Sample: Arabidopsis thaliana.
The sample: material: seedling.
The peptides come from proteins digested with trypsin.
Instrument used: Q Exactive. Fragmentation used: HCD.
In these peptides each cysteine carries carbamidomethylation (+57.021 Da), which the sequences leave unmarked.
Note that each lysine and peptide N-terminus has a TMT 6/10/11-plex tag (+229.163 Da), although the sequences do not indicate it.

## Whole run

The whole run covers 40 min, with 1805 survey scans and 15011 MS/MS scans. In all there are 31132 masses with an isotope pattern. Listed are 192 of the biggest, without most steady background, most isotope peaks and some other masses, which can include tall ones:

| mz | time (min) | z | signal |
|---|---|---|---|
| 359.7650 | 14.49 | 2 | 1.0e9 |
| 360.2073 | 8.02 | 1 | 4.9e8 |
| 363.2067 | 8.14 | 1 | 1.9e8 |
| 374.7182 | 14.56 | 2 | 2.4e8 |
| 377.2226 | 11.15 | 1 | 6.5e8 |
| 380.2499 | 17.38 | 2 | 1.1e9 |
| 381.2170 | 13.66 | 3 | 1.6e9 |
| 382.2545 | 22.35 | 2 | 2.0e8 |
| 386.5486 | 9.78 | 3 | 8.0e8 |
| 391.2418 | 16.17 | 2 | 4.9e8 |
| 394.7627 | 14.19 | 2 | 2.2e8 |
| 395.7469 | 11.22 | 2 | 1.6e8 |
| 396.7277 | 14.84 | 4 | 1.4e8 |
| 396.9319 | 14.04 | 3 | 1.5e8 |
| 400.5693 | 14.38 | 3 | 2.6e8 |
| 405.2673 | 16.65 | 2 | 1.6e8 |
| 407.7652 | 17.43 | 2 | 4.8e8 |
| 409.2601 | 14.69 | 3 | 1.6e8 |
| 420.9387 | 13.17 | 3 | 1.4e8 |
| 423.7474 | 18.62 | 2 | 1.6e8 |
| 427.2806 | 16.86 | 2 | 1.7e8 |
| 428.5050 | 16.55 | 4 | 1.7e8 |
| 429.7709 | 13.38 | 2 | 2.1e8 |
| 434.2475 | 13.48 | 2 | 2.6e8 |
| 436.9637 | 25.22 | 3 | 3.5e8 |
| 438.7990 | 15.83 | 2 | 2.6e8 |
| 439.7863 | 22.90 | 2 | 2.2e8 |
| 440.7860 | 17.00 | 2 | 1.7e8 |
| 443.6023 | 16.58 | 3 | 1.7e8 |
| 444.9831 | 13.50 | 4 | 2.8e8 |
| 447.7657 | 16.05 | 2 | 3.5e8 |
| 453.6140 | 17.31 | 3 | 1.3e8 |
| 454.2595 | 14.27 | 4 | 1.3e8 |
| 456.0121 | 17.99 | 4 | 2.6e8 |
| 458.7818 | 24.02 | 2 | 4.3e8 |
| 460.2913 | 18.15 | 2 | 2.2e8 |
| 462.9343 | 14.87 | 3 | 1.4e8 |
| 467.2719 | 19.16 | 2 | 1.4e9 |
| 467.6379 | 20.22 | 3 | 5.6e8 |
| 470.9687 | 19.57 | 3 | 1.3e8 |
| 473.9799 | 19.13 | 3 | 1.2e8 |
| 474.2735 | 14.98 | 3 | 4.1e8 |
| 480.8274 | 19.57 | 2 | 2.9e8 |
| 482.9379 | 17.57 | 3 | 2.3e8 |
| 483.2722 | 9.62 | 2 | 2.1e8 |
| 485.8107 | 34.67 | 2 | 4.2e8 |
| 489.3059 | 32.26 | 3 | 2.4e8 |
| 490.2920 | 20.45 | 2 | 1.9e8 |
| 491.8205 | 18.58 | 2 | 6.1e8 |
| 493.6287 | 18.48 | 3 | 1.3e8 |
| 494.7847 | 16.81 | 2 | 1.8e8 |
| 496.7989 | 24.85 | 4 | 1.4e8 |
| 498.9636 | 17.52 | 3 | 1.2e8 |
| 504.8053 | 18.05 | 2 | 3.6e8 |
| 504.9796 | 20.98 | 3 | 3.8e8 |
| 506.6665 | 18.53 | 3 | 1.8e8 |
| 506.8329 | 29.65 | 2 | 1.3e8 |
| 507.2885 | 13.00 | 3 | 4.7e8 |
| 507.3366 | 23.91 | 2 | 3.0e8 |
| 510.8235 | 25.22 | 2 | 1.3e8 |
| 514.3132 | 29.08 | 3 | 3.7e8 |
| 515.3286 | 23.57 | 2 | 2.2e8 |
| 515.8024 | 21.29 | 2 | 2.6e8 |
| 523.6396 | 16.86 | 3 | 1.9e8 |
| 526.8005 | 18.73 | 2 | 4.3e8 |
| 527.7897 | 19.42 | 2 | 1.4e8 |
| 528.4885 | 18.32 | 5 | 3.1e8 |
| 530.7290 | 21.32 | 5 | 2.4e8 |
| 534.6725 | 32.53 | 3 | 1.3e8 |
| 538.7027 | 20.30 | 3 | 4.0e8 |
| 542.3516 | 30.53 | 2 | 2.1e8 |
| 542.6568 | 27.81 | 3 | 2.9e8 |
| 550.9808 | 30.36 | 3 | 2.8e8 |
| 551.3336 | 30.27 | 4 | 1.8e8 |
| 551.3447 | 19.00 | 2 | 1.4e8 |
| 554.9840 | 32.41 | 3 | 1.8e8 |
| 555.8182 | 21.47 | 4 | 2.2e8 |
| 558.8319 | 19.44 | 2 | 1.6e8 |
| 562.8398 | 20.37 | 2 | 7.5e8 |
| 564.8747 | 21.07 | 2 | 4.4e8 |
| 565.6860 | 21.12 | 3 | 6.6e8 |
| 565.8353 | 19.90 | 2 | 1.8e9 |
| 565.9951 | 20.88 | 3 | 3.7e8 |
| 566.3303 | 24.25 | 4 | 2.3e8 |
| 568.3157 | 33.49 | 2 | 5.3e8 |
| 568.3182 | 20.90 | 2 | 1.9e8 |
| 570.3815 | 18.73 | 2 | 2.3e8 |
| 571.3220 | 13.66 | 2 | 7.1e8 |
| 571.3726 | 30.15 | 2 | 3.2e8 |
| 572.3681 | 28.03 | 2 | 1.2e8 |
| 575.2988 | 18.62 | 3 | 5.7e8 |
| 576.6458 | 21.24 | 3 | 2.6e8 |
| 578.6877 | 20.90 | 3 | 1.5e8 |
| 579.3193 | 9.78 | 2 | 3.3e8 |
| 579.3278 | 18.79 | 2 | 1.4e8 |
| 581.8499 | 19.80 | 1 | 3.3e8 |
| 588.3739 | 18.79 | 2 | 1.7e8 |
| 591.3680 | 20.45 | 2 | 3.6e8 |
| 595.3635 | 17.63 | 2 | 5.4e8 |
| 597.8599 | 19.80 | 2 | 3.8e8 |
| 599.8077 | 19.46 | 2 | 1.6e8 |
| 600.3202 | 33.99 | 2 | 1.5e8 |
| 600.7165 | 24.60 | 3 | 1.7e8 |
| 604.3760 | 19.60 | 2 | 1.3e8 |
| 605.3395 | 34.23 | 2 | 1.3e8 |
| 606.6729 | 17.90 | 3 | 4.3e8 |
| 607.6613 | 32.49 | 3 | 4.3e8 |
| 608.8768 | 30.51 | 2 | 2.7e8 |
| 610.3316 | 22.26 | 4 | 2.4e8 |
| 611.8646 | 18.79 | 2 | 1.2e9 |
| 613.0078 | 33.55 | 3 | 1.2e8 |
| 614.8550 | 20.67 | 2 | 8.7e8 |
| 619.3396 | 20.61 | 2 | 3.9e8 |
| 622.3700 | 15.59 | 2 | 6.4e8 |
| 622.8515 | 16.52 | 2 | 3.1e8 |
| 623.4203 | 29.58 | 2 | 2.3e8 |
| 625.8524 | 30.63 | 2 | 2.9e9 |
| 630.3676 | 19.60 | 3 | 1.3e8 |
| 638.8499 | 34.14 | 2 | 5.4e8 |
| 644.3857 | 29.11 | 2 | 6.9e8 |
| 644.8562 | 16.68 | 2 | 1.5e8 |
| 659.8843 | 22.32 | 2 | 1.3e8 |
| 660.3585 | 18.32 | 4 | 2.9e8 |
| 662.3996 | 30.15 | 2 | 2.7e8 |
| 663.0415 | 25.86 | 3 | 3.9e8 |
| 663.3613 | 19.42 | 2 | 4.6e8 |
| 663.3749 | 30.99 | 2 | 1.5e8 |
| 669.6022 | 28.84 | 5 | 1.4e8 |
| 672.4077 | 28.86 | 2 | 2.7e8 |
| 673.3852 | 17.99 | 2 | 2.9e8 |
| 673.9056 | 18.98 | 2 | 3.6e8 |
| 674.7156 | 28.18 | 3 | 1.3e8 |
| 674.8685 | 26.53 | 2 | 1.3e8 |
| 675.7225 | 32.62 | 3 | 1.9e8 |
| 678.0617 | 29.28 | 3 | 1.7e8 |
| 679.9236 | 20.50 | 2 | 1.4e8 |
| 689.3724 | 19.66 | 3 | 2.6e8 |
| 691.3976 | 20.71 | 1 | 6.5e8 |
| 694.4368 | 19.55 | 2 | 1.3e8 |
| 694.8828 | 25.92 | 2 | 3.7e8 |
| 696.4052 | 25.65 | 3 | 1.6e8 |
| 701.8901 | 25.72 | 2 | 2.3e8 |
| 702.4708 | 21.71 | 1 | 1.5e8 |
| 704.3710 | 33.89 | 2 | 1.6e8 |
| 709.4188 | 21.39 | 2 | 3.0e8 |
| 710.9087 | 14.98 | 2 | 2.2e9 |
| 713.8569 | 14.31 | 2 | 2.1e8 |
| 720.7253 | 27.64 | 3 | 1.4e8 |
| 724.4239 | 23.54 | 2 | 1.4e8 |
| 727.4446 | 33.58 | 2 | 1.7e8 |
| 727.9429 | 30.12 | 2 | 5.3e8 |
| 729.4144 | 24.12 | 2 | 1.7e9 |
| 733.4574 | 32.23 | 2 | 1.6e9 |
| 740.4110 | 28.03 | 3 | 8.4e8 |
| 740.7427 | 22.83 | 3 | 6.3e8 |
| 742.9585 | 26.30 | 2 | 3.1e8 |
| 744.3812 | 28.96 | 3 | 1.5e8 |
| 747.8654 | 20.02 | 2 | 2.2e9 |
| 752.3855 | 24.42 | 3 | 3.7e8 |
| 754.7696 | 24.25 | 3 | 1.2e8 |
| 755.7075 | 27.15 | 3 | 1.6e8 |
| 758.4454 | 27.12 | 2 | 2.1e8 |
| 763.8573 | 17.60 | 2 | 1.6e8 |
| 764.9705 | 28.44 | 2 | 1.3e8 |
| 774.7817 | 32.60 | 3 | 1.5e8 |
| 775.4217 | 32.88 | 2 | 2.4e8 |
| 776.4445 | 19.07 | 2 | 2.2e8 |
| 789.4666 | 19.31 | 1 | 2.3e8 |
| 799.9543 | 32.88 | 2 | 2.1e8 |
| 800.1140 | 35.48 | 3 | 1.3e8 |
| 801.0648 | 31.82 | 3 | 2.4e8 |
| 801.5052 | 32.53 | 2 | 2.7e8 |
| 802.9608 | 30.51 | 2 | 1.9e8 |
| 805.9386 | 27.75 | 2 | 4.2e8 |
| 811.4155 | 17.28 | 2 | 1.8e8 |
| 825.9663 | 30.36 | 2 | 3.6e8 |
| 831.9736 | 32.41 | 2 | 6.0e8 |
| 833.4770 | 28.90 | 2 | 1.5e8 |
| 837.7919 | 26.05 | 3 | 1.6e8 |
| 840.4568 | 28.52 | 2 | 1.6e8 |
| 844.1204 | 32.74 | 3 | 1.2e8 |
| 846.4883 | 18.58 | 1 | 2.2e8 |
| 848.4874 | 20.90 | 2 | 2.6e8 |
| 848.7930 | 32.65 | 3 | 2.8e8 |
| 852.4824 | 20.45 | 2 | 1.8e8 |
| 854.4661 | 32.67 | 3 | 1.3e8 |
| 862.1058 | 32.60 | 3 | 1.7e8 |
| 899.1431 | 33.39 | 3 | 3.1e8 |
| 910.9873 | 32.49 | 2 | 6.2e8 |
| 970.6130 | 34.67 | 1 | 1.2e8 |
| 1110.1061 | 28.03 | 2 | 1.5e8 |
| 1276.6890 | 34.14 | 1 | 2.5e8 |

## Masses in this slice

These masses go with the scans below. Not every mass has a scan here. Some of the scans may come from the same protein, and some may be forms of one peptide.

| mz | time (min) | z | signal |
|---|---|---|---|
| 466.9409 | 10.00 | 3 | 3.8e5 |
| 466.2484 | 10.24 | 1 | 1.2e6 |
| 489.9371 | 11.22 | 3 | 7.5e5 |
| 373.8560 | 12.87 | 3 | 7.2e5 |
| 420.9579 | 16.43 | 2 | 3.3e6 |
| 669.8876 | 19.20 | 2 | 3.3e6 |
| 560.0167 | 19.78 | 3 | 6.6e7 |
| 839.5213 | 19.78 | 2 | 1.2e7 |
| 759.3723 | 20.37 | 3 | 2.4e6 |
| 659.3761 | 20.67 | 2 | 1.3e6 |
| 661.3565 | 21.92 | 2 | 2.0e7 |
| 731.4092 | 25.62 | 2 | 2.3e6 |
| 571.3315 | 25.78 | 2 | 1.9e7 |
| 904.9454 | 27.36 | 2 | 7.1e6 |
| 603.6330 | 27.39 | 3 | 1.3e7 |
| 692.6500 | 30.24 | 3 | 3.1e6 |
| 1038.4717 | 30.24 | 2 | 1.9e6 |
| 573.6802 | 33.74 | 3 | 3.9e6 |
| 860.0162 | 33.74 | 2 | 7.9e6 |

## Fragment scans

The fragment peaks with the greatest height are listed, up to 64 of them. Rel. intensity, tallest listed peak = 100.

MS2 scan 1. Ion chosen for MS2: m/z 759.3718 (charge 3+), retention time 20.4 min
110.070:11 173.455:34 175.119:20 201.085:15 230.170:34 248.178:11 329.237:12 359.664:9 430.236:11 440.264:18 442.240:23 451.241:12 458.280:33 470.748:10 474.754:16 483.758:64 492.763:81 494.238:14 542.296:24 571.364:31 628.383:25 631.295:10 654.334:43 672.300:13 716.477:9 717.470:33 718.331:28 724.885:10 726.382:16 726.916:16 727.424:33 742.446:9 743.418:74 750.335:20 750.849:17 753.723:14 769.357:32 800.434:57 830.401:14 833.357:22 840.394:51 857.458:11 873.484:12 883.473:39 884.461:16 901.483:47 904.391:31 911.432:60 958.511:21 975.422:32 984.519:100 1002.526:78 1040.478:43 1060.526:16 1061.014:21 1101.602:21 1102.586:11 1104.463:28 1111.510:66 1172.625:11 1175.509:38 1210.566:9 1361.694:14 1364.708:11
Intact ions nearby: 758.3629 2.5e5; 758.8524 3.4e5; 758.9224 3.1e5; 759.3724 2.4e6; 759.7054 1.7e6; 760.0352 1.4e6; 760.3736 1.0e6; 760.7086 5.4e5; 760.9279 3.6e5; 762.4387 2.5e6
Suggested sequence: VELGDGTTVAEAADSHTM[+15.9949]AR
ID confidence: 99%
From: Pyrophosphate--fructose 6-phosphate 1-phosphotransferase subunit alpha 1 (PFP-ALPHA1, Q9SYP2)
Annotation:
110.070 11 immonium H
173.455 34 unknown
175.119 20 y1
201.085 15 internal AE
230.170 34 cleaved tag
248.178 11 unknown
329.237 12 b1
359.664 9 y6++
430.236 11 y4-CH4SO
440.264 18 b2-H2O
442.240 23 unknown
451.241 12 unknown
458.280 33 b2
470.748 10 unknown
474.754 16 unknown
483.758 64 unknown
492.763 81 unknown
494.238 14 y4
542.296 24 unknown
571.364 31 b3
628.383 25 b4
631.295 10 y5
654.334 43 y6-CH4SO
672.300 13 unknown
716.477 9 unknown
717.470 33 unknown
718.331 28 y6
724.885 10 unknown
726.382 16 unknown
726.916 16 unknown
727.424 33 unknown
742.446 9 unknown
743.418 74 b5
750.335 20 unknown
750.849 17 unknown
753.723 14 unknown
769.357 32 y7-CH4SO
800.434 57 b6
830.401 14 unknown
833.357 22 y7
840.394 51 y8-CH4SO
857.458 11 unknown
873.484 12 a7
883.473 39 b7-H2O
884.461 16 unknown
901.483 47 b7
904.391 31 y8
911.432 60 y9-CH4SO
958.511 21 unknown
975.422 32 y9
984.519 100 b8-H2O
1002.526 78 b8
1040.478 43 y10-CH4SO
1060.526 16 unknown
1061.014 21 unknown
1101.602 21 b9
1102.586 11 unknown
1104.463 28 y10
1111.510 66 y11-CH4SO
1172.625 11 b10
1175.509 38 y11
1210.566 9 unknown
1361.694 14 unknown
1364.708 11 unknown

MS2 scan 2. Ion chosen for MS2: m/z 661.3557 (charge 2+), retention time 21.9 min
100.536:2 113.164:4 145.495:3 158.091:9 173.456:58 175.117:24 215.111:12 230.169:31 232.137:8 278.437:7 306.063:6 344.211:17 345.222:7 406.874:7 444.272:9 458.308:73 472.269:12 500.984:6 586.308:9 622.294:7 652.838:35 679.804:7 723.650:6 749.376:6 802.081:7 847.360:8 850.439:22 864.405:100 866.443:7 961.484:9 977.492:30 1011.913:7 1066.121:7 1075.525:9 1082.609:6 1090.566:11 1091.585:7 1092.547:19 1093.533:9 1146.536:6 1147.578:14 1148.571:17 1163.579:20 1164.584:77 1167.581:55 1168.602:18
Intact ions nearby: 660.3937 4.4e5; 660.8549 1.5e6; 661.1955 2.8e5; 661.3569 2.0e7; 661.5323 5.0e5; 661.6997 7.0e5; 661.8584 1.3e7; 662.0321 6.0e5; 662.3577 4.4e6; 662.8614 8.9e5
Suggested sequence: NQGGYDLLGR
ID confidence: 99%
From: Pyrophosphate--fructose 6-phosphate 1-phosphotransferase subunit alpha 1 (PFP-ALPHA1, Q9SYP2)
Annotation:
100.536 2 unknown
113.164 4 unknown
145.495 3 unknown
158.091 9 y1-NH3
173.456 58 unknown
175.117 24 y1
215.111 12 y2-NH3
230.169 31 cleaved tag
232.137 8 y2
278.437 7 unknown
306.063 6 unknown
344.211 17 b1
345.222 7 y3
406.874 7 unknown
444.272 9 a2
458.308 73 y4
472.269 12 b2
500.984 6 unknown
586.308 9 b4
622.294 7 unknown
652.838 35 precursor-NH3++
679.804 7 unknown
723.650 6 unknown
749.376 6 b5
802.081 7 unknown
847.360 8 b6-NH3
850.439 22 y8
864.405 100 b6
866.443 7 unknown
961.484 9 y9-NH3
977.492 30 b7
1011.913 7 unknown
1066.121 7 unknown
1075.525 9 unknown
1082.609 6 unknown
1090.566 11 b8
1091.585 7 unknown
1092.547 19 unknown
1093.533 9 unknown
1146.536 6 unknown
1147.578 14 b9
1148.571 17 b9 iso1
1163.579 20 unknown
1164.584 77 unknown
1167.581 55 unknown
1168.602 18 unknown

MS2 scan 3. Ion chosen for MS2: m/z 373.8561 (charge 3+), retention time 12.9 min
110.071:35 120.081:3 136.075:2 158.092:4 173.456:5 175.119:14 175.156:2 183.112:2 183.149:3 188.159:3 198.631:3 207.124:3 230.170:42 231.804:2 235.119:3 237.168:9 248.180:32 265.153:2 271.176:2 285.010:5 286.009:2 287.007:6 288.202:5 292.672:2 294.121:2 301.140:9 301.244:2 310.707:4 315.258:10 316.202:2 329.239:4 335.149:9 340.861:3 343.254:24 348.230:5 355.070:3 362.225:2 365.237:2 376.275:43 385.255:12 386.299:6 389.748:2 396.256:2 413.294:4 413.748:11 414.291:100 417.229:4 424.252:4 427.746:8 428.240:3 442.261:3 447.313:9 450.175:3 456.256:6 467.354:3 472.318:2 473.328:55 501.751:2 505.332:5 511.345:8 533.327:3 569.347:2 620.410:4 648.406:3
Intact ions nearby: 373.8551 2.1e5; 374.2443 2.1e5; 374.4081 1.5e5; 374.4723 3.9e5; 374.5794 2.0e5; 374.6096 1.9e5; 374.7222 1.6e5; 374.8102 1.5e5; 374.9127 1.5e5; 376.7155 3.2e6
Suggested sequence: VGFHDCR
ID confidence: 45%
From: PTB domain engulfment adapter (At2g04790, A0A1P8B0D8), if the peptide is right
Annotation:
110.071 35 immonium H
120.081 3 immonium F
136.075 2 unknown
158.092 4 y1-NH3
173.456 5 unknown
175.119 14 y1
175.156 2 unknown
183.112 2 unknown
183.149 3 unknown
188.159 3 unknown
198.631 3 unknown
207.124 3 unknown
230.170 42 cleaved tag
231.804 2 unknown
235.119 3 unknown
237.168 9 unknown
248.180 32 unknown
265.153 2 unknown
271.176 2 unknown
285.010 5 unknown
286.009 2 unknown
287.007 6 unknown
288.202 5 unknown
292.672 2 unknown
294.121 2 y4++
301.140 9 unknown
301.244 2 a1
310.707 4 unknown
315.258 10 unknown
316.202 2 unknown
329.239 4 b1
335.149 9 y2
340.861 3 unknown
343.254 24 unknown
348.230 5 unknown
355.070 3 unknown
362.225 2 unknown
365.237 2 unknown
376.275 43 unknown
385.255 12 unknown
386.299 6 unknown
389.748 2 unknown
396.256 2 unknown
413.294 4 unknown
413.748 11 unknown
414.291 100 unknown
417.229 4 unknown
424.252 4 unknown
427.746 8 unknown
428.240 3 unknown
442.261 3 unknown
447.313 9 unknown
450.175 3 y3
456.256 6 unknown
467.354 3 unknown
472.318 2 unknown
473.328 55 unknown
501.751 2 unknown
505.332 5 a3
511.345 8 unknown
533.327 3 b3
569.347 2 unknown
620.410 4 unknown
648.406 3 unknown

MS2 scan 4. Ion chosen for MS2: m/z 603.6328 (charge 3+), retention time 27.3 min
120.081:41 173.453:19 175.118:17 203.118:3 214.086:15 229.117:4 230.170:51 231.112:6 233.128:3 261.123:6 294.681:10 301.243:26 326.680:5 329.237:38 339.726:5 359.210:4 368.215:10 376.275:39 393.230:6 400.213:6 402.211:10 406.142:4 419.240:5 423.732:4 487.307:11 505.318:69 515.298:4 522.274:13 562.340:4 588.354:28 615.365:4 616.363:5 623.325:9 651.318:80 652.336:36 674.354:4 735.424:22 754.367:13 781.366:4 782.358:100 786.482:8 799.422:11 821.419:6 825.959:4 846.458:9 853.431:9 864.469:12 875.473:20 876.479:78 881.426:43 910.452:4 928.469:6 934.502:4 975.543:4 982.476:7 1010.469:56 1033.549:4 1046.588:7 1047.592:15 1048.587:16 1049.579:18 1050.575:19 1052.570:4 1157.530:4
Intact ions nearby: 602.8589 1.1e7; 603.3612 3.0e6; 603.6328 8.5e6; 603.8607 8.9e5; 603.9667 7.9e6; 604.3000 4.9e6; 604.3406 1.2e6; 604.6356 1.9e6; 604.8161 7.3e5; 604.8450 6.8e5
Suggested sequence: YEEMVEFM[+15.9949]EK
ID confidence: 99%
From: 14-3-3-like protein GF14 psi (GRF3, P42644) (or a close relative)
Annotation:
120.081 41 immonium F
173.453 19 unknown
175.118 17 unknown
203.118 3 unknown
214.086 15 unknown
229.117 4 internal VE
230.170 51 cleaved tag
231.112 6 unknown
233.128 3 unknown
261.123 6 unknown
294.681 10 y3-CH4SO++
301.243 26 unknown
326.680 5 y3++
329.237 38 unknown
339.726 5 unknown
359.210 4 unknown
368.215 10 y4-CH4SO++
376.275 39 y1
393.230 6 b1
400.213 6 y4++
402.211 10 unknown
406.142 4 unknown
419.240 5 unknown
423.732 4 unknown
487.307 11 y2-H2O
505.318 69 y2
515.298 4 unknown
522.274 13 b2
562.340 4 unknown
588.354 28 y3-CH4SO
615.365 4 unknown
616.363 5 unknown
623.325 9 a3
651.318 80 b3
652.336 36 unknown
674.354 4 unknown
735.424 22 y4-CH4SO
754.367 13 a4
781.366 4 unknown
782.358 100 b4
786.482 8 unknown
799.422 11 y4
821.419 6 unknown
825.959 4 unknown
846.458 9 unknown
853.431 9 a5
864.469 12 y5-CH4SO
875.473 20 unknown
876.479 78 unknown
881.426 43 b5
910.452 4 y5-H2O
928.469 6 y5
934.502 4 unknown
975.543 4 unknown
982.476 7 a6
1010.469 56 b6
1033.549 4 unknown
1046.588 7 unknown
1047.592 15 unknown
1048.587 16 unknown
1049.579 18 unknown
1050.575 19 unknown
1052.570 4 unknown
1157.530 4 b7

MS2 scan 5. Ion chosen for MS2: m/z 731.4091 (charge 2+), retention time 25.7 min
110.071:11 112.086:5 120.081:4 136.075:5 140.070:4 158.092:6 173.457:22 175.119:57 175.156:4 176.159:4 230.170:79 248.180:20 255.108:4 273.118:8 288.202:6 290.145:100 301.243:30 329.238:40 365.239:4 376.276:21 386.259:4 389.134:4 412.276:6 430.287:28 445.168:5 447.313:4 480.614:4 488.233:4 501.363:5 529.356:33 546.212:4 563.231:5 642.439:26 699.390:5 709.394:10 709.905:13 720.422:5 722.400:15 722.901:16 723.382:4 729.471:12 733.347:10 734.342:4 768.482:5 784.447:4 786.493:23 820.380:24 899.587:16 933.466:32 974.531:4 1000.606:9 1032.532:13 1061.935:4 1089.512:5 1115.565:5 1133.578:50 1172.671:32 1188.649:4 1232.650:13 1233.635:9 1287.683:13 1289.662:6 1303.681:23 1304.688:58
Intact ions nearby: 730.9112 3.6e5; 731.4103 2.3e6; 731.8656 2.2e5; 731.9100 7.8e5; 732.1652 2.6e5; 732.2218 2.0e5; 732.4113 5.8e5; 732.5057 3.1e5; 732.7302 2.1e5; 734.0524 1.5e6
Suggested sequence: VTVISGLTGDDR
ID confidence: 99%
From: F14L17.11 protein (F14L17.11, Q9M9S8)
Annotation:
110.071 11 unknown
112.086 5 immonium R-NH3
120.081 4 unknown
136.075 5 unknown
140.070 4 unknown
158.092 6 y1-NH3
173.457 22 unknown
175.119 57 y1
175.156 4 unknown
176.159 4 unknown
230.170 79 cleaved tag
248.180 20 unknown
255.108 4 unknown
273.118 8 y2-NH3
288.202 6 unknown
290.145 100 y2
301.243 30 a1
329.238 40 b1
365.239 4 unknown
376.276 21 unknown
386.259 4 unknown
389.134 4 unknown
412.276 6 b2-H2O
430.287 28 b2
445.168 5 y4-NH3
447.313 4 unknown
480.614 4 unknown
488.233 4 unknown
501.363 5 a3
529.356 33 b3
546.212 4 y5-NH3
563.231 5 unknown
642.439 26 b4
699.390 5 unknown
709.394 10 unknown
709.905 13 unknown
720.422 5 unknown
722.400 15 precursor-H2O++
722.901 16 precursor-NH3++
723.382 4 unknown
729.471 12 b5
733.347 10 y7
734.342 4 unknown
768.482 5 b6-H2O
784.447 4 unknown
786.493 23 b6
820.380 24 y8
899.587 16 unknown
933.466 32 y9
974.531 4 unknown
1000.606 9 unknown
1032.532 13 y10
1061.935 4 unknown
1089.512 5 unknown
1115.565 5 y11-H2O
1133.578 50 y11
1172.671 32 b10
1188.649 4 unknown
1232.650 13 unknown
1233.635 9 unknown
1287.683 13 unknown
1289.662 6 unknown
1303.681 23 unknown
1304.688 58 unknown

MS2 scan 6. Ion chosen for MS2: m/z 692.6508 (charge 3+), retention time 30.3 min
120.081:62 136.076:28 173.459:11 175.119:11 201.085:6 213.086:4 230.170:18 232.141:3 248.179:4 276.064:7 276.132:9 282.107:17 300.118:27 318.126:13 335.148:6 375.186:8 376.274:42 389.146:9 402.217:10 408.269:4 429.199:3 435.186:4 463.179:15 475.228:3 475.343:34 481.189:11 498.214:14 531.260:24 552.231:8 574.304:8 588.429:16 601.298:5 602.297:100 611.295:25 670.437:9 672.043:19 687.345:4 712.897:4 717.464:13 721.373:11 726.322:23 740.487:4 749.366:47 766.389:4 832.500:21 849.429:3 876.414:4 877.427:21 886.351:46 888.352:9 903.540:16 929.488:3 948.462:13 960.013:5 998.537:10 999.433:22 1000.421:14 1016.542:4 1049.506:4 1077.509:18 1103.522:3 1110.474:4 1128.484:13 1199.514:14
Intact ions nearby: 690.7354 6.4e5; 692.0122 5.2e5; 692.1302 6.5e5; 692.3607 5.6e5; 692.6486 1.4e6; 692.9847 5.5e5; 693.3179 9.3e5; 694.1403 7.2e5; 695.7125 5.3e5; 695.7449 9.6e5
Suggested sequence: GDEAFQAEICDIYCR
ID confidence: 99%
From: Protein TIC110, chloroplastic (TIC110, Q8LPR9)
Annotation:
120.081 62 immonium F
136.076 28 immonium Y
173.459 11 unknown
175.119 11 y1
201.085 6 internal EA
213.086 4 unknown
230.170 18 cleaved tag
232.141 3 unknown
248.179 4 unknown
276.064 7 internal CD
276.132 9 internal FQ
282.107 17 unknown
300.118 27 unknown
318.126 13 y2-NH3
335.148 6 y2
375.186 8 unknown
376.274 42 unknown
389.146 9 internal ICD
402.217 10 b2
408.269 4 unknown
429.199 3 unknown
435.186 4 unknown
463.179 15 internal DEAF
475.228 3 unknown
475.343 34 unknown
481.189 11 y3-NH3
498.214 14 y3
531.260 24 b3
552.231 8 unknown
574.304 8 a4
588.429 16 unknown
601.298 5 unknown
602.297 100 b4
611.295 25 y4
670.437 9 unknown
672.043 19 unknown
687.345 4 unknown
712.897 4 unknown
717.464 13 unknown
721.373 11 a5
726.322 23 y5
740.487 4 unknown
749.366 47 b5
766.389 4 unknown
832.500 21 unknown
849.429 3 a6
876.414 4 unknown
877.427 21 b6
886.351 46 y6
888.352 9 unknown
903.540 16 unknown
929.488 3 unknown
948.462 13 b7
960.013 5 unknown
998.537 10 unknown
999.433 22 y7
1000.421 14 unknown
1016.542 4 unknown
1049.506 4 a8
1077.509 18 b8
1103.522 3 unknown
1110.474 4 y8-H2O
1128.484 13 y8
1199.514 14 y9

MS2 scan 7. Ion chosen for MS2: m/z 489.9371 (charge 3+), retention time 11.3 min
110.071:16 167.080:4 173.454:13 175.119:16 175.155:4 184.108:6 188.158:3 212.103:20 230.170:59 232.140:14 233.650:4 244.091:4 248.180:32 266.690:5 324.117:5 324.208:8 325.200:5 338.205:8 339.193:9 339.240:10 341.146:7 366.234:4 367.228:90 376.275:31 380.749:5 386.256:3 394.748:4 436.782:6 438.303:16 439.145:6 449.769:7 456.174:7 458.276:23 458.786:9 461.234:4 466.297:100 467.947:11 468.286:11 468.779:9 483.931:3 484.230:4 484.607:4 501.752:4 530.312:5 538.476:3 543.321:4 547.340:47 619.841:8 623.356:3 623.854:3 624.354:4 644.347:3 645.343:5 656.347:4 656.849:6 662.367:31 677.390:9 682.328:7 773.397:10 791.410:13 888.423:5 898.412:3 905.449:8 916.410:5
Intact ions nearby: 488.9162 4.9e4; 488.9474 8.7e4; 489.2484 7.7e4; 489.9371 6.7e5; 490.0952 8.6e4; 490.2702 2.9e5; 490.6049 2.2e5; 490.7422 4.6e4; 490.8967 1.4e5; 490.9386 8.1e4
Suggested sequence: HVPNEDGNK
ID confidence: 99%
From: hypothetical protein (AT9943_LOCUS8886, A0A7G2EIF1)
Annotation:
110.071 16 immonium H
167.080 4 unknown
173.454 13 unknown
175.119 16 unknown
175.155 4 unknown
184.108 6 internal PN-CO
188.158 3 unknown
212.103 20 internal PN
230.170 59 cleaved tag
232.140 14 unknown
233.650 4 b2++
244.091 4 internal NE
248.180 32 unknown
266.690 5 unknown
324.117 5 unknown
324.208 8 unknown
325.200 5 unknown
338.205 8 unknown
339.193 9 unknown
339.240 10 unknown
341.146 7 internal PNE
366.234 4 unknown
367.228 90 b1
376.275 31 y1
380.749 5 unknown
386.256 3 unknown
394.748 4 unknown
436.782 6 unknown
438.303 16 a2
439.145 6 unknown
449.769 7 unknown
456.174 7 internal PNED
458.276 23 unknown
458.786 9 unknown
461.234 4 b6++
466.297 100 b2
467.947 11 unknown
468.286 11 unknown
468.779 9 unknown
483.931 3 precursor-H2O+++
484.230 4 unknown
484.607 4 unknown
501.752 4 y7++
530.312 5 y3-NH3
538.476 3 unknown
543.321 4 unknown
547.340 47 y3
619.841 8 unknown
623.356 3 unknown
623.854 3 unknown
624.354 4 unknown
644.347 3 y4-H2O
645.343 5 y4-NH3
656.347 4 unknown
656.849 6 unknown
662.367 31 y4
677.390 9 b4
682.328 7 unknown
773.397 10 y5-H2O
791.410 13 y5
888.423 5 y6-NH3
898.412 3 unknown
905.449 8 y6
916.410 5 unknown

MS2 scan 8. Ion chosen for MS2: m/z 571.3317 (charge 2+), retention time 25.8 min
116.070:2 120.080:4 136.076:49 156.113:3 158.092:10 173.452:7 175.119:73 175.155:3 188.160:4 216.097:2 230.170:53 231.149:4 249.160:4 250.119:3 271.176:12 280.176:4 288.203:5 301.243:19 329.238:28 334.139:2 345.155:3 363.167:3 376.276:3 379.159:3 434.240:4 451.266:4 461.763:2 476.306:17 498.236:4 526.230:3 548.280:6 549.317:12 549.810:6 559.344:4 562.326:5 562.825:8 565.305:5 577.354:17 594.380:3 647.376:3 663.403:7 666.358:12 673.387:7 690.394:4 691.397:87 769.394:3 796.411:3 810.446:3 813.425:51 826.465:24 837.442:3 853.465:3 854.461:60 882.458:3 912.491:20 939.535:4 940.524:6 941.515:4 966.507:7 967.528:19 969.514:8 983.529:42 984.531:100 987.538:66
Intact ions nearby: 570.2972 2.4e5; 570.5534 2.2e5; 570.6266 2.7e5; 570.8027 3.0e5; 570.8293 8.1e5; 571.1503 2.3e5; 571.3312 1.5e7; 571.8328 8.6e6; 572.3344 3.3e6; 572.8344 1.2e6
Suggested sequence: VFTNYIR
ID confidence: 99%
From: Protein TIC110, chloroplastic (TIC110, Q8LPR9)
Annotation:
116.070 2 unknown
120.080 4 immonium F
136.076 49 immonium Y
156.113 3 unknown
158.092 10 y1-NH3
173.452 7 unknown
175.119 73 y1
175.155 3 unknown
188.160 4 unknown
216.097 2 internal TN
230.170 53 cleaved tag
231.149 4 unknown
249.160 4 unknown
250.119 3 unknown
271.176 12 y2-NH3
280.176 4 unknown
288.203 5 y2
301.243 19 a1
329.238 28 b1
334.139 2 unknown
345.155 3 internal FTN-H2O
363.167 3 internal FTN
376.276 3 unknown
379.159 3 internal TNY
434.240 4 y3-NH3
451.266 4 y3
461.763 2 unknown
476.306 17 b2
498.236 4 unknown
526.230 3 internal FTNY
548.280 6 y4-NH3
549.317 12 unknown
549.810 6 unknown
559.344 4 b3-H2O
562.326 5 precursor-H2O++
562.825 8 unknown
565.305 5 y4
577.354 17 b3
594.380 3 unknown
647.376 3 unknown
663.403 7 a4
666.358 12 y5
673.387 7 b4-H2O
690.394 4 unknown
691.397 87 b4
769.394 3 unknown
796.411 3 unknown
810.446 3 unknown
813.425 51 y6
826.465 24 a5
837.442 3 unknown
853.465 3 unknown
854.461 60 b5
882.458 3 unknown
912.491 20 unknown
939.535 4 unknown
940.524 6 unknown
941.515 4 unknown
966.507 7 unknown
967.528 19 unknown
969.514 8 unknown
983.529 42 unknown
984.531 100 unknown
987.538 66 unknown

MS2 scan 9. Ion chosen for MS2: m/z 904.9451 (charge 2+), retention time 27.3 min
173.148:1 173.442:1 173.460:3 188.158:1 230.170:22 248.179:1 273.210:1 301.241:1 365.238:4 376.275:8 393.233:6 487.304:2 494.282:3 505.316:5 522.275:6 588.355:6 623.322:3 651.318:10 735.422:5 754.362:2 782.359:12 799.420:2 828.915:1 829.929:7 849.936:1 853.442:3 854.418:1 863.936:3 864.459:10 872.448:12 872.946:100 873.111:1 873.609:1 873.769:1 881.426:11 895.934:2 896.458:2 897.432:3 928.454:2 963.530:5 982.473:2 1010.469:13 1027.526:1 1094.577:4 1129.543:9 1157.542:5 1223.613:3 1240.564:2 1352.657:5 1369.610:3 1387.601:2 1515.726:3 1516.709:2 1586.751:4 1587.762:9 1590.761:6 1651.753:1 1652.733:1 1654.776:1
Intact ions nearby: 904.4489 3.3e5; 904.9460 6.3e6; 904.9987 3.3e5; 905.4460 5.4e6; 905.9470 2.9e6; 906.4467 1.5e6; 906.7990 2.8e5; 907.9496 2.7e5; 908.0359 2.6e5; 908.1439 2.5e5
Same neutral mass as scan 4, in a different charge state and at about the same time. Recurring here: that scan's b4, b5, b6, b7, y1, y2, y4 and y5.
Suggested sequence: YEEMVEFM[+15.9949]EK
ID confidence: 99%
From: 14-3-3-like protein GF14 psi (GRF3, P42644) (or a close relative)
Annotation:
173.148 1 unknown
173.442 1 unknown
173.460 3 unknown
188.158 1 unknown
230.170 22 cleaved tag
248.179 1 unknown
273.210 1 unknown
301.241 1 unknown
365.238 4 a1
376.275 8 y1
393.233 6 b1
487.304 2 y2-H2O
494.282 3 a2
505.316 5 y2
522.275 6 b2
588.355 6 y3-CH4SO
623.322 3 a3
651.318 10 b3
735.422 5 y4-CH4SO
754.362 2 a4
782.359 12 b4
799.420 2 y4
828.915 1 unknown
829.929 7 unknown
849.936 1 unknown
853.442 3 unknown
854.418 1 unknown
863.936 3 unknown
864.459 10 y5-CH4SO
872.448 12 unknown
872.946 100 precursor-CH4SO++
873.111 1 unknown
873.609 1 unknown
873.769 1 unknown
881.426 11 b5
895.934 2 precursor-H2O++
896.458 2 unknown
897.432 3 unknown
928.454 2 y5
963.530 5 y6-CH4SO
982.473 2 a6
1010.469 13 b6
1027.526 1 y6
1094.577 4 y7-CH4SO
1129.543 9 a7
1157.542 5 b7
1223.613 3 y8-CH4SO
1240.564 2 unknown
1352.657 5 y9-CH4SO
1369.610 3 b9-CH4SO
1387.601 2 unknown
1515.726 3 unknown
1516.709 2 unknown
1586.751 4 unknown
1587.762 9 unknown
1590.761 6 unknown
1651.753 1 unknown
1652.733 1 unknown
1654.776 1 unknown

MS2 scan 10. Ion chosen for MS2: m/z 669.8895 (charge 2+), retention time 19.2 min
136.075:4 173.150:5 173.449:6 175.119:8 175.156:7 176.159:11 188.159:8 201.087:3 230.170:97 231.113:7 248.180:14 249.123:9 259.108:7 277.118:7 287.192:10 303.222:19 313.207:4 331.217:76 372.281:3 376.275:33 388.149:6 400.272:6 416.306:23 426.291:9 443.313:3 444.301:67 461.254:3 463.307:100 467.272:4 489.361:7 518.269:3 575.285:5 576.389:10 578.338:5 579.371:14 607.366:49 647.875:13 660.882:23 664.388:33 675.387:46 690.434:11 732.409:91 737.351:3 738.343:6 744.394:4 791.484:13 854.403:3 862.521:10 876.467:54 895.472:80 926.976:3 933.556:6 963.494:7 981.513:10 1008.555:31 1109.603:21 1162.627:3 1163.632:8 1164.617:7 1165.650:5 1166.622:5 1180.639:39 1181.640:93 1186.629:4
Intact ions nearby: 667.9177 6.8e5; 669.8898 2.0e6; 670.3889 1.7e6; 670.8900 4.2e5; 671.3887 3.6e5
Suggested sequence: TIYGPDSK
ID confidence: 99%
From: hypothetical protein (AXX17_At5g01860, A0A178UEN5)
Annotation:
136.075 4 immonium Y
173.150 5 unknown
173.449 6 unknown
175.119 8 unknown
175.156 7 unknown
176.159 11 unknown
188.159 8 unknown
201.087 3 unknown
230.170 97 cleaved tag
231.113 7 unknown
248.180 14 unknown
249.123 9 unknown
259.108 7 unknown
277.118 7 unknown
287.192 10 unknown
303.222 19 a1
313.207 4 unknown
331.217 76 b1
372.281 3 unknown
376.275 33 y1
388.149 6 unknown
400.272 6 unknown
416.306 23 a2
426.291 9 b2-H2O
443.313 3 unknown
444.301 67 b2
461.254 3 unknown
463.307 100 y2
467.272 4 unknown
489.361 7 unknown
518.269 3 unknown
575.285 5 unknown
576.389 10 unknown
578.338 5 y3
579.371 14 a3
607.366 49 b3
647.875 13 unknown
660.882 23 precursor-H2O++
664.388 33 b4
675.387 46 y4
690.434 11 unknown
732.409 91 y5
737.351 3 unknown
738.343 6 unknown
744.394 4 unknown
791.484 13 unknown
854.403 3 unknown
862.521 10 unknown
876.467 54 b6
895.472 80 y6
926.976 3 unknown
933.556 6 unknown
963.494 7 b7
981.513 10 unknown
1008.555 31 y7
1109.603 21 unknown
1162.627 3 unknown
1163.632 8 unknown
1164.617 7 unknown
1165.650 5 unknown
1166.622 5 unknown
1180.639 39 unknown
1181.640 93 unknown
1186.629 4 unknown

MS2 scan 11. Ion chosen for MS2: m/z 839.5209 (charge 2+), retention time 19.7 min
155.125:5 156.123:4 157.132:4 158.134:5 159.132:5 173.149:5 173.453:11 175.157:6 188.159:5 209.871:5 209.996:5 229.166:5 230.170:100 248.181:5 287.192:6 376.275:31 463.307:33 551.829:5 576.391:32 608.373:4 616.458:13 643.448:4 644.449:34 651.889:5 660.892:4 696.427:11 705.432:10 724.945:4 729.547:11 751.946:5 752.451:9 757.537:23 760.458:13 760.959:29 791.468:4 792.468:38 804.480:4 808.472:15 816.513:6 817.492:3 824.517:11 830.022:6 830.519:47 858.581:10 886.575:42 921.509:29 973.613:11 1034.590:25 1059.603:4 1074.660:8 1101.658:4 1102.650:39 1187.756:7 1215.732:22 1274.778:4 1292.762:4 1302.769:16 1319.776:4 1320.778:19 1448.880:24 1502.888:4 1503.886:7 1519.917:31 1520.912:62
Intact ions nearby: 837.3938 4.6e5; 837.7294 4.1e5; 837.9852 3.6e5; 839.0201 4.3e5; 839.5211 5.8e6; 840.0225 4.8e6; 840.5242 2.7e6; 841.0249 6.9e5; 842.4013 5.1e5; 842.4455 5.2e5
Suggested sequence: GKIESELSK
ID confidence: 99%
From: 14-3-3-like protein GF14 psi (GRF3, P42644)
Annotation:
155.125 5 unknown
156.123 4 unknown
157.132 4 unknown
158.134 5 unknown
159.132 5 unknown
173.149 5 unknown
173.453 11 unknown
175.157 6 unknown
188.159 5 unknown
209.871 5 unknown
209.996 5 unknown
229.166 5 unknown
230.170 100 cleaved tag
248.181 5 unknown
287.192 6 b1
376.275 31 y1
463.307 33 y2
551.829 5 b6++
576.391 32 y3
608.373 4 b7++
616.458 13 a2
643.448 4 unknown
644.449 34 b2
651.889 5 b8++
660.892 4 unknown
696.427 11 y8++
705.432 10 y4
724.945 4 unknown
729.547 11 a3
751.946 5 unknown
752.451 9 unknown
757.537 23 b3
760.458 13 unknown
760.959 29 unknown
791.468 4 unknown
792.468 38 y5
804.480 4 unknown
808.472 15 unknown
816.513 6 unknown
817.492 3 unknown
824.517 11 unknown
830.022 6 unknown
830.519 47 precursor-H2O++
858.581 10 a4
886.575 42 b4
921.509 29 y6
973.613 11 b5
1034.590 25 y7
1059.603 4 unknown
1074.660 8 a6
1101.658 4 unknown
1102.650 39 b6
1187.756 7 unknown
1215.732 22 b7
1274.778 4 a8
1292.762 4 unknown
1302.769 16 b8
1319.776 4 unknown
1320.778 19 unknown
1448.880 24 unknown
1502.888 4 unknown
1503.886 7 unknown
1519.917 31 unknown
1520.912 62 unknown

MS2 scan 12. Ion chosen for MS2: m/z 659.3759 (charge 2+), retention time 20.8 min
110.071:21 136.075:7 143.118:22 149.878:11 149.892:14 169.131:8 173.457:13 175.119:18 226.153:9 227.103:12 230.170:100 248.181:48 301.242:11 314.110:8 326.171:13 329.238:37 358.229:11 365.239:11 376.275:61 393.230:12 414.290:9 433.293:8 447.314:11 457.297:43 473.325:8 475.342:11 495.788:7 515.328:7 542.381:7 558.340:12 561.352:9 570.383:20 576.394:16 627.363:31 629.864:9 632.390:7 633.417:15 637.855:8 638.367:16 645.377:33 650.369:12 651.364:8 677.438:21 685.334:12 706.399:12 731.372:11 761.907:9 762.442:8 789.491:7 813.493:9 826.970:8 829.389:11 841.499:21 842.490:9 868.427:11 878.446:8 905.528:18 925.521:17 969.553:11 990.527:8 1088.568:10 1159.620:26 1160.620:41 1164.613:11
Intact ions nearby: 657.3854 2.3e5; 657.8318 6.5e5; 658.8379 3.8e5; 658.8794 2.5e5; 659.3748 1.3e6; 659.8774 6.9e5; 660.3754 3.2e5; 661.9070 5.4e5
Suggested sequence: YYEGSIK
ID confidence: 99%
From: Cytidyltransferase-like domain-containing protein (At2g01220, A0A178VYM8)
Annotation:
110.071 21 unknown
136.075 7 immonium Y
143.118 22 unknown
149.878 11 unknown
149.892 14 unknown
169.131 8 unknown
173.457 13 unknown
175.119 18 unknown
226.153 9 unknown
227.103 12 unknown
230.170 100 cleaved tag
248.181 48 unknown
301.242 11 unknown
314.110 8 unknown
326.171 13 unknown
329.238 37 unknown
358.229 11 unknown
365.239 11 a1
376.275 61 y1
393.230 12 b1
414.290 9 unknown
433.293 8 unknown
447.314 11 unknown
457.297 43 unknown
473.325 8 unknown
475.342 11 unknown
495.788 7 unknown
515.328 7 unknown
542.381 7 unknown
558.340 12 unknown
561.352 9 unknown
570.383 20 unknown
576.394 16 y3
627.363 31 unknown
629.864 9 unknown
632.390 7 unknown
633.417 15 y4
637.855 8 unknown
638.367 16 unknown
645.377 33 unknown
650.369 12 precursor-H2O++
651.364 8 unknown
677.438 21 unknown
685.334 12 b3
706.399 12 unknown
731.372 11 unknown
761.907 9 unknown
762.442 8 y5
789.491 7 unknown
813.493 9 unknown
826.970 8 unknown
829.389 11 b5
841.499 21 unknown
842.490 9 unknown
868.427 11 unknown
878.446 8 unknown
905.528 18 unknown
925.521 17 y6
969.553 11 unknown
990.527 8 unknown
1088.568 10 unknown
1159.620 26 unknown
1160.620 41 unknown
1164.613 11 unknown

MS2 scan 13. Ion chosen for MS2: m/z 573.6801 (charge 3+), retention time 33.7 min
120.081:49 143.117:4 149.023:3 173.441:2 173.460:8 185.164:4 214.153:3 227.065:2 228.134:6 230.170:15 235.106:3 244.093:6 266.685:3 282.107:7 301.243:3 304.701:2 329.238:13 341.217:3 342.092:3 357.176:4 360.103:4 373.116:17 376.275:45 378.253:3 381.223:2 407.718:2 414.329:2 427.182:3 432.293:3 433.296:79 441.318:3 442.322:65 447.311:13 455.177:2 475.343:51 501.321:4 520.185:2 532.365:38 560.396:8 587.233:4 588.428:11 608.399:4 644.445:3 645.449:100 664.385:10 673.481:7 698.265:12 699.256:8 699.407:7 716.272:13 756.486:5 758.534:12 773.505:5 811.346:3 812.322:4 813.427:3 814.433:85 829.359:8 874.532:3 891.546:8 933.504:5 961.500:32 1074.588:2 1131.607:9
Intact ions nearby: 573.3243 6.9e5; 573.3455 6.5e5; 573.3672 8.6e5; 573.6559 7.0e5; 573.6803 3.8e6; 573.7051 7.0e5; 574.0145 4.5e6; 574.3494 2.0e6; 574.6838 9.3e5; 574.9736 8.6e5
Suggested sequence: VIPCDFIGIVK
ID confidence: 99%
From: Glucose-6-phosphate isomerase, cytosolic (PGIC, P34795)
Annotation:
120.081 49 immonium F
143.117 4 unknown
149.023 3 unknown
173.441 2 unknown
173.460 8 unknown
185.164 4 unknown
214.153 3 unknown
227.065 2 unknown
228.134 6 unknown
230.170 15 cleaved tag
235.106 3 unknown
244.093 6 unknown
266.685 3 unknown
282.107 7 unknown
301.243 3 a1
304.701 2 unknown
329.238 13 b1
341.217 3 unknown
342.092 3 unknown
357.176 4 unknown
360.103 4 unknown
373.116 17 internal PCD
376.275 45 y1
378.253 3 unknown
381.223 2 unknown
407.718 2 unknown
414.329 2 a2
427.182 3 unknown
432.293 3 unknown
433.296 79 unknown
441.318 3 unknown
442.322 65 b2
447.311 13 unknown
455.177 2 unknown
475.343 51 y2
501.321 4 unknown
520.185 2 internal PCDF
532.365 38 unknown
560.396 8 unknown
587.233 4 unknown
588.428 11 y3
608.399 4 unknown
644.445 3 unknown
645.449 100 y4
664.385 10 unknown
673.481 7 unknown
698.265 12 unknown
699.256 8 unknown
699.407 7 b4
716.272 13 unknown
756.486 5 unknown
758.534 12 y5
773.505 5 unknown
811.346 3 unknown
812.322 4 unknown
813.427 3 unknown
814.433 85 b5
829.359 8 unknown
874.532 3 unknown
891.546 8 unknown
933.504 5 a6
961.500 32 b6
1074.588 2 b7
1131.607 9 b8

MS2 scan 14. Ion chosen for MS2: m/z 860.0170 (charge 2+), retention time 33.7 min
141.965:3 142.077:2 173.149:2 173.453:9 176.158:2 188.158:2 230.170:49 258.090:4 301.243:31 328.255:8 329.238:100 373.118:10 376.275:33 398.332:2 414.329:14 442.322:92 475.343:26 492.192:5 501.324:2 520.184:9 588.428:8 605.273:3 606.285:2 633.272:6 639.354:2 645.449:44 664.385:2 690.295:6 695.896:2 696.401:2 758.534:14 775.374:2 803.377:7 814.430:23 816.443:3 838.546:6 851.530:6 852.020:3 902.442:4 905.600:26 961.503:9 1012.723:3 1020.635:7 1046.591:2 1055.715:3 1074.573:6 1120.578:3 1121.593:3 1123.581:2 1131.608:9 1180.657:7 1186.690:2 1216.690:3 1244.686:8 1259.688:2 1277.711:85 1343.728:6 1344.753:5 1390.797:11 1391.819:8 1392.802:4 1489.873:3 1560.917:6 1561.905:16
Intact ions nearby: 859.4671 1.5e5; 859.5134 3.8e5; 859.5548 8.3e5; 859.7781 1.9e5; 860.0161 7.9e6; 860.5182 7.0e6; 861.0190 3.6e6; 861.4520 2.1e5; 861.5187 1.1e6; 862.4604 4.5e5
The same neutral mass as scan 13, in a different charge state and at about the same time. Recurring here: scan 13's b6, b7, b8, y1, y2, y3, y4 and y5.
Suggested sequence: VIPCDFIGIVK
ID confidence: 99%
From: Glucose-6-phosphate isomerase, cytosolic (PGIC, P34795)
Annotation:
141.965 3 unknown
142.077 2 unknown
173.149 2 unknown
173.453 9 unknown
176.158 2 unknown
188.158 2 unknown
230.170 49 cleaved tag
258.090 4 internal PC
301.243 31 a1
328.255 8 unknown
329.238 100 b1
373.118 10 internal PCD
376.275 33 y1
398.332 2 unknown
414.329 14 a2
442.322 92 b2
475.343 26 y2
492.192 5 unknown
501.324 2 unknown
520.184 9 internal PCDF
588.428 8 y3
605.273 3 unknown
606.285 2 unknown
633.272 6 internal PCDFI
639.354 2 y9++
645.449 44 y4
664.385 2 unknown
690.295 6 internal PCDFIG
695.896 2 y10++
696.401 2 y10++ iso1
758.534 14 y5
775.374 2 unknown
803.377 7 unknown
814.430 23 b5
816.443 3 unknown
838.546 6 unknown
851.530 6 unknown
852.020 3 unknown
902.442 4 unknown
905.600 26 y6
961.503 9 b6
1012.723 3 unknown
1020.635 7 y7
1046.591 2 a7
1055.715 3 unknown
1074.573 6 b7
1120.578 3 unknown
1121.593 3 unknown
1123.581 2 unknown
1131.608 9 b8
1180.657 7 y8
1186.690 2 unknown
1216.690 3 a9
1244.686 8 b9
1259.688 2 y9-H2O
1277.711 85 y9
1343.728 6 unknown
1344.753 5 unknown
1390.797 11 y10
1391.819 8 unknown
1392.802 4 unknown
1489.873 3 unknown
1560.917 6 unknown
1561.905 16 unknown

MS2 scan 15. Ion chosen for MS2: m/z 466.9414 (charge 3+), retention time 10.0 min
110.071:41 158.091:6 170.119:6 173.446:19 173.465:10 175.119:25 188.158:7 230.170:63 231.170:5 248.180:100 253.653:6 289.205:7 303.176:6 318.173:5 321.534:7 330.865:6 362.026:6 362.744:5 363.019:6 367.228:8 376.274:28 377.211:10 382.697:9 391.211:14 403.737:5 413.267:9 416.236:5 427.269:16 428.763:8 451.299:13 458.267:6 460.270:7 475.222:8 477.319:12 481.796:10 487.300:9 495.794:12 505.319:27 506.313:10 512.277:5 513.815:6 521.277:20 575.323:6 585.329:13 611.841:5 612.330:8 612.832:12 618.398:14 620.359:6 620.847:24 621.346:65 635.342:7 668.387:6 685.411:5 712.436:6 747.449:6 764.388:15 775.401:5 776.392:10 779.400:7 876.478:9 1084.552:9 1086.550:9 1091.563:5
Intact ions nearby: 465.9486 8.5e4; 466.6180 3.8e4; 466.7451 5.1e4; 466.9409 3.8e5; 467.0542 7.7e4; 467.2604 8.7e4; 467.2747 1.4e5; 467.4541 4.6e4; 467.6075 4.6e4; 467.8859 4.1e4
Suggested sequence: HREEIEK
ID confidence: 99%
From: hypothetical protein (At2g40800, A0A178VSL5)
Annotation:
110.071 41 immonium H
158.091 6 unknown
170.119 6 unknown
173.446 19 unknown
173.465 10 unknown
175.119 25 unknown
188.158 7 unknown
230.170 63 cleaved tag
231.170 5 unknown
248.180 100 unknown
253.653 6 b2-NH3++
289.205 7 unknown
303.176 6 unknown
318.173 5 b3-NH3++
321.534 7 unknown
330.865 6 unknown
362.026 6 unknown
362.744 5 unknown
363.019 6 unknown
367.228 8 b1
376.274 28 y1
377.211 10 unknown
382.697 9 b4-NH3++
391.211 14 b4++
403.737 5 unknown
413.267 9 unknown
416.236 5 unknown
427.269 16 unknown
428.763 8 unknown
451.299 13 unknown
458.267 6 unknown
460.270 7 unknown
475.222 8 unknown
477.319 12 unknown
481.796 10 unknown
487.300 9 y2-H2O
495.794 12 unknown
505.319 27 y2
506.313 10 b2-NH3
512.277 5 b6++
513.815 6 unknown
521.277 20 unknown
575.323 6 unknown
585.329 13 unknown
611.841 5 unknown
612.330 8 unknown
612.832 12 unknown
618.398 14 y3
620.359 6 unknown
620.847 24 unknown
621.346 65 unknown
635.342 7 b3-NH3
668.387 6 unknown
685.411 5 unknown
712.436 6 unknown
747.449 6 y4
764.388 15 b4-NH3
775.401 5 unknown
776.392 10 unknown
779.400 7 unknown
876.478 9 y5
1084.552 9 unknown
1086.550 9 unknown
1091.563 5 unknown

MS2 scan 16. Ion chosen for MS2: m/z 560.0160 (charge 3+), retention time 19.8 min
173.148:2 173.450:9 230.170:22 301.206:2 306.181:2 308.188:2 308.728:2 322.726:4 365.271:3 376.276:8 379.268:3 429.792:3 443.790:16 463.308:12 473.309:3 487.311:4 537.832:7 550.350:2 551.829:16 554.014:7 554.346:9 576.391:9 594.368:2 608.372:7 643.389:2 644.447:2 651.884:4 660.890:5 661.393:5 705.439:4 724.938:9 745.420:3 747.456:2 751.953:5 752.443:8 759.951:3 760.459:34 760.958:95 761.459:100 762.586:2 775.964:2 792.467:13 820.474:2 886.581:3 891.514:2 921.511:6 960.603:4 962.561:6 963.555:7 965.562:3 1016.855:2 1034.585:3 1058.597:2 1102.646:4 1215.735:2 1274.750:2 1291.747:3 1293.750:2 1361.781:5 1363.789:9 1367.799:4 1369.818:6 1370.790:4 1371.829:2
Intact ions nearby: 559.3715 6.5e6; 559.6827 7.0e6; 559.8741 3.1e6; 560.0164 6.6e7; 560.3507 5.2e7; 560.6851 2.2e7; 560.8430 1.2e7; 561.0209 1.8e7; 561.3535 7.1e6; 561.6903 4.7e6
Same neutral mass as scan 11, in a different charge state and at about the same time. Shared peaks include that scan's b8++, y1, y2, y3, y4, y5, y6 and y7.
Suggested sequence: GKIESELSK
ID confidence: 99%
From: 14-3-3-like protein GF14 psi (GRF3, P42644)
Annotation:
173.148 2 unknown
173.450 9 unknown
230.170 22 cleaved tag
301.206 2 unknown
306.181 2 unknown
308.188 2 unknown
308.728 2 unknown
322.726 4 b2++
365.271 3 unknown
376.276 8 y1
379.268 3 b3++
429.792 3 unknown
443.790 16 b4++
463.308 12 y2
473.309 3 unknown
487.311 4 b5++
537.832 7 unknown
550.350 2 unknown
551.829 16 b6++
554.014 7 precursor-H2O+++
554.346 9 precursor-NH3+++
576.391 9 y3
594.368 2 unknown
608.372 7 b7++
643.389 2 unknown
644.447 2 b2
651.884 4 b8++
660.890 5 unknown
661.393 5 unknown
705.439 4 y4
724.938 9 unknown
745.420 3 unknown
747.456 2 unknown
751.953 5 unknown
752.443 8 unknown
759.951 3 unknown
760.459 34 unknown
760.958 95 unknown
761.459 100 unknown
762.586 2 unknown
775.964 2 unknown
792.467 13 y5
820.474 2 unknown
886.581 3 b4
891.514 2 unknown
921.511 6 y6
960.603 4 unknown
962.561 6 unknown
963.555 7 unknown
965.562 3 unknown
1016.855 2 unknown
1034.585 3 y7
1058.597 2 unknown
1102.646 4 b6
1215.735 2 b7
1274.750 2 unknown
1291.747 3 unknown
1293.750 2 unknown
1361.781 5 unknown
1363.789 9 unknown
1367.799 4 unknown
1369.818 6 unknown
1370.790 4 unknown
1371.829 2 unknown

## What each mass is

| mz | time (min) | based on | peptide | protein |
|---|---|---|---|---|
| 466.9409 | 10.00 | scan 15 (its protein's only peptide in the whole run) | HREEIEK | hypothetical protein (A0A178VSL5) (rests on one peptide) |
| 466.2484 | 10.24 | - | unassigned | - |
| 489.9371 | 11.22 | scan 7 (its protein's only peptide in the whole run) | HVPNEDGNK | hypothetical protein (A0A7G2EIF1) (rests on one peptide) |
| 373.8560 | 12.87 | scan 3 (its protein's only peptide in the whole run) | VGFHDCR (only a guess) | PTB domain engulfment adapter (A0A1P8B0D8), if the peptide is right (rests on one peptide) |
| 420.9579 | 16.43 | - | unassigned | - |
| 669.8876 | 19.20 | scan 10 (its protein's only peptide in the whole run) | TIYGPDSK | hypothetical protein (A0A178UEN5) (rests on one peptide) |
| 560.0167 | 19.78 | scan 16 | GKIESELSK | GRF3 |
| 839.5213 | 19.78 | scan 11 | GKIESELSK | GRF3 |
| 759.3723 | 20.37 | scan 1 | VELGDGTTVAEAADSHTM[+15.9949]AR | PFP-ALPHA1 |
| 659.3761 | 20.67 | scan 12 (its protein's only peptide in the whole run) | YYEGSIK | Cytidyltransferase-like domain-containing protein (A0A178VYM8) (rests on one peptide) |
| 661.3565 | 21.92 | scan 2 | NQGGYDLLGR | PFP-ALPHA1 |
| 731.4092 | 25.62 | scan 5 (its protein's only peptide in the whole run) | VTVISGLTGDDR | F14L17.11 (rests on one peptide) |
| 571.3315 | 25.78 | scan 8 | VFTNYIR | TIC110 |
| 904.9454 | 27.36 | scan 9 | YEEMVEFM[+15.9949]EK | GRF3 (or a close relative) |
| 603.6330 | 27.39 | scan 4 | YEEMVEFM[+15.9949]EK | GRF3 (or a close relative) |
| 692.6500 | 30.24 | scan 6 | GDEAFQAEICDIYCR | TIC110 |
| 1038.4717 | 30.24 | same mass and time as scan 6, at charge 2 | GDEAFQAEICDIYCR | TIC110 |
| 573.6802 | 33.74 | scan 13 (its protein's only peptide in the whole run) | VIPCDFIGIVK | PGIC (rests on one peptide) |
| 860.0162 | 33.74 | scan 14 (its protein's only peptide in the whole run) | VIPCDFIGIVK | PGIC (rests on one peptide) |

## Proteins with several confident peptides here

- Scans 1 and 2: 2 peptides of Pyrophosphate--fructose 6-phosphate 1-phosphotransferase subunit alpha 1 (PFP-ALPHA1, Q9SYP2). These scans cover residues 36-55 and 149-158 of its 614 residues.
- Scans 4, 9, 11 and 16: 2 peptides of 14-3-3-like protein GF14 psi (GRF3, P42644). These scans cover residues 20-29 and 89-97 of its 255 residues. 1 of the peptides could also come from a close relative.
- Scans 6 and 8: 2 peptides of Protein TIC110, chloroplastic (TIC110, Q8LPR9). These scans cover residues 181-195 and 614-620 of its 1016 residues.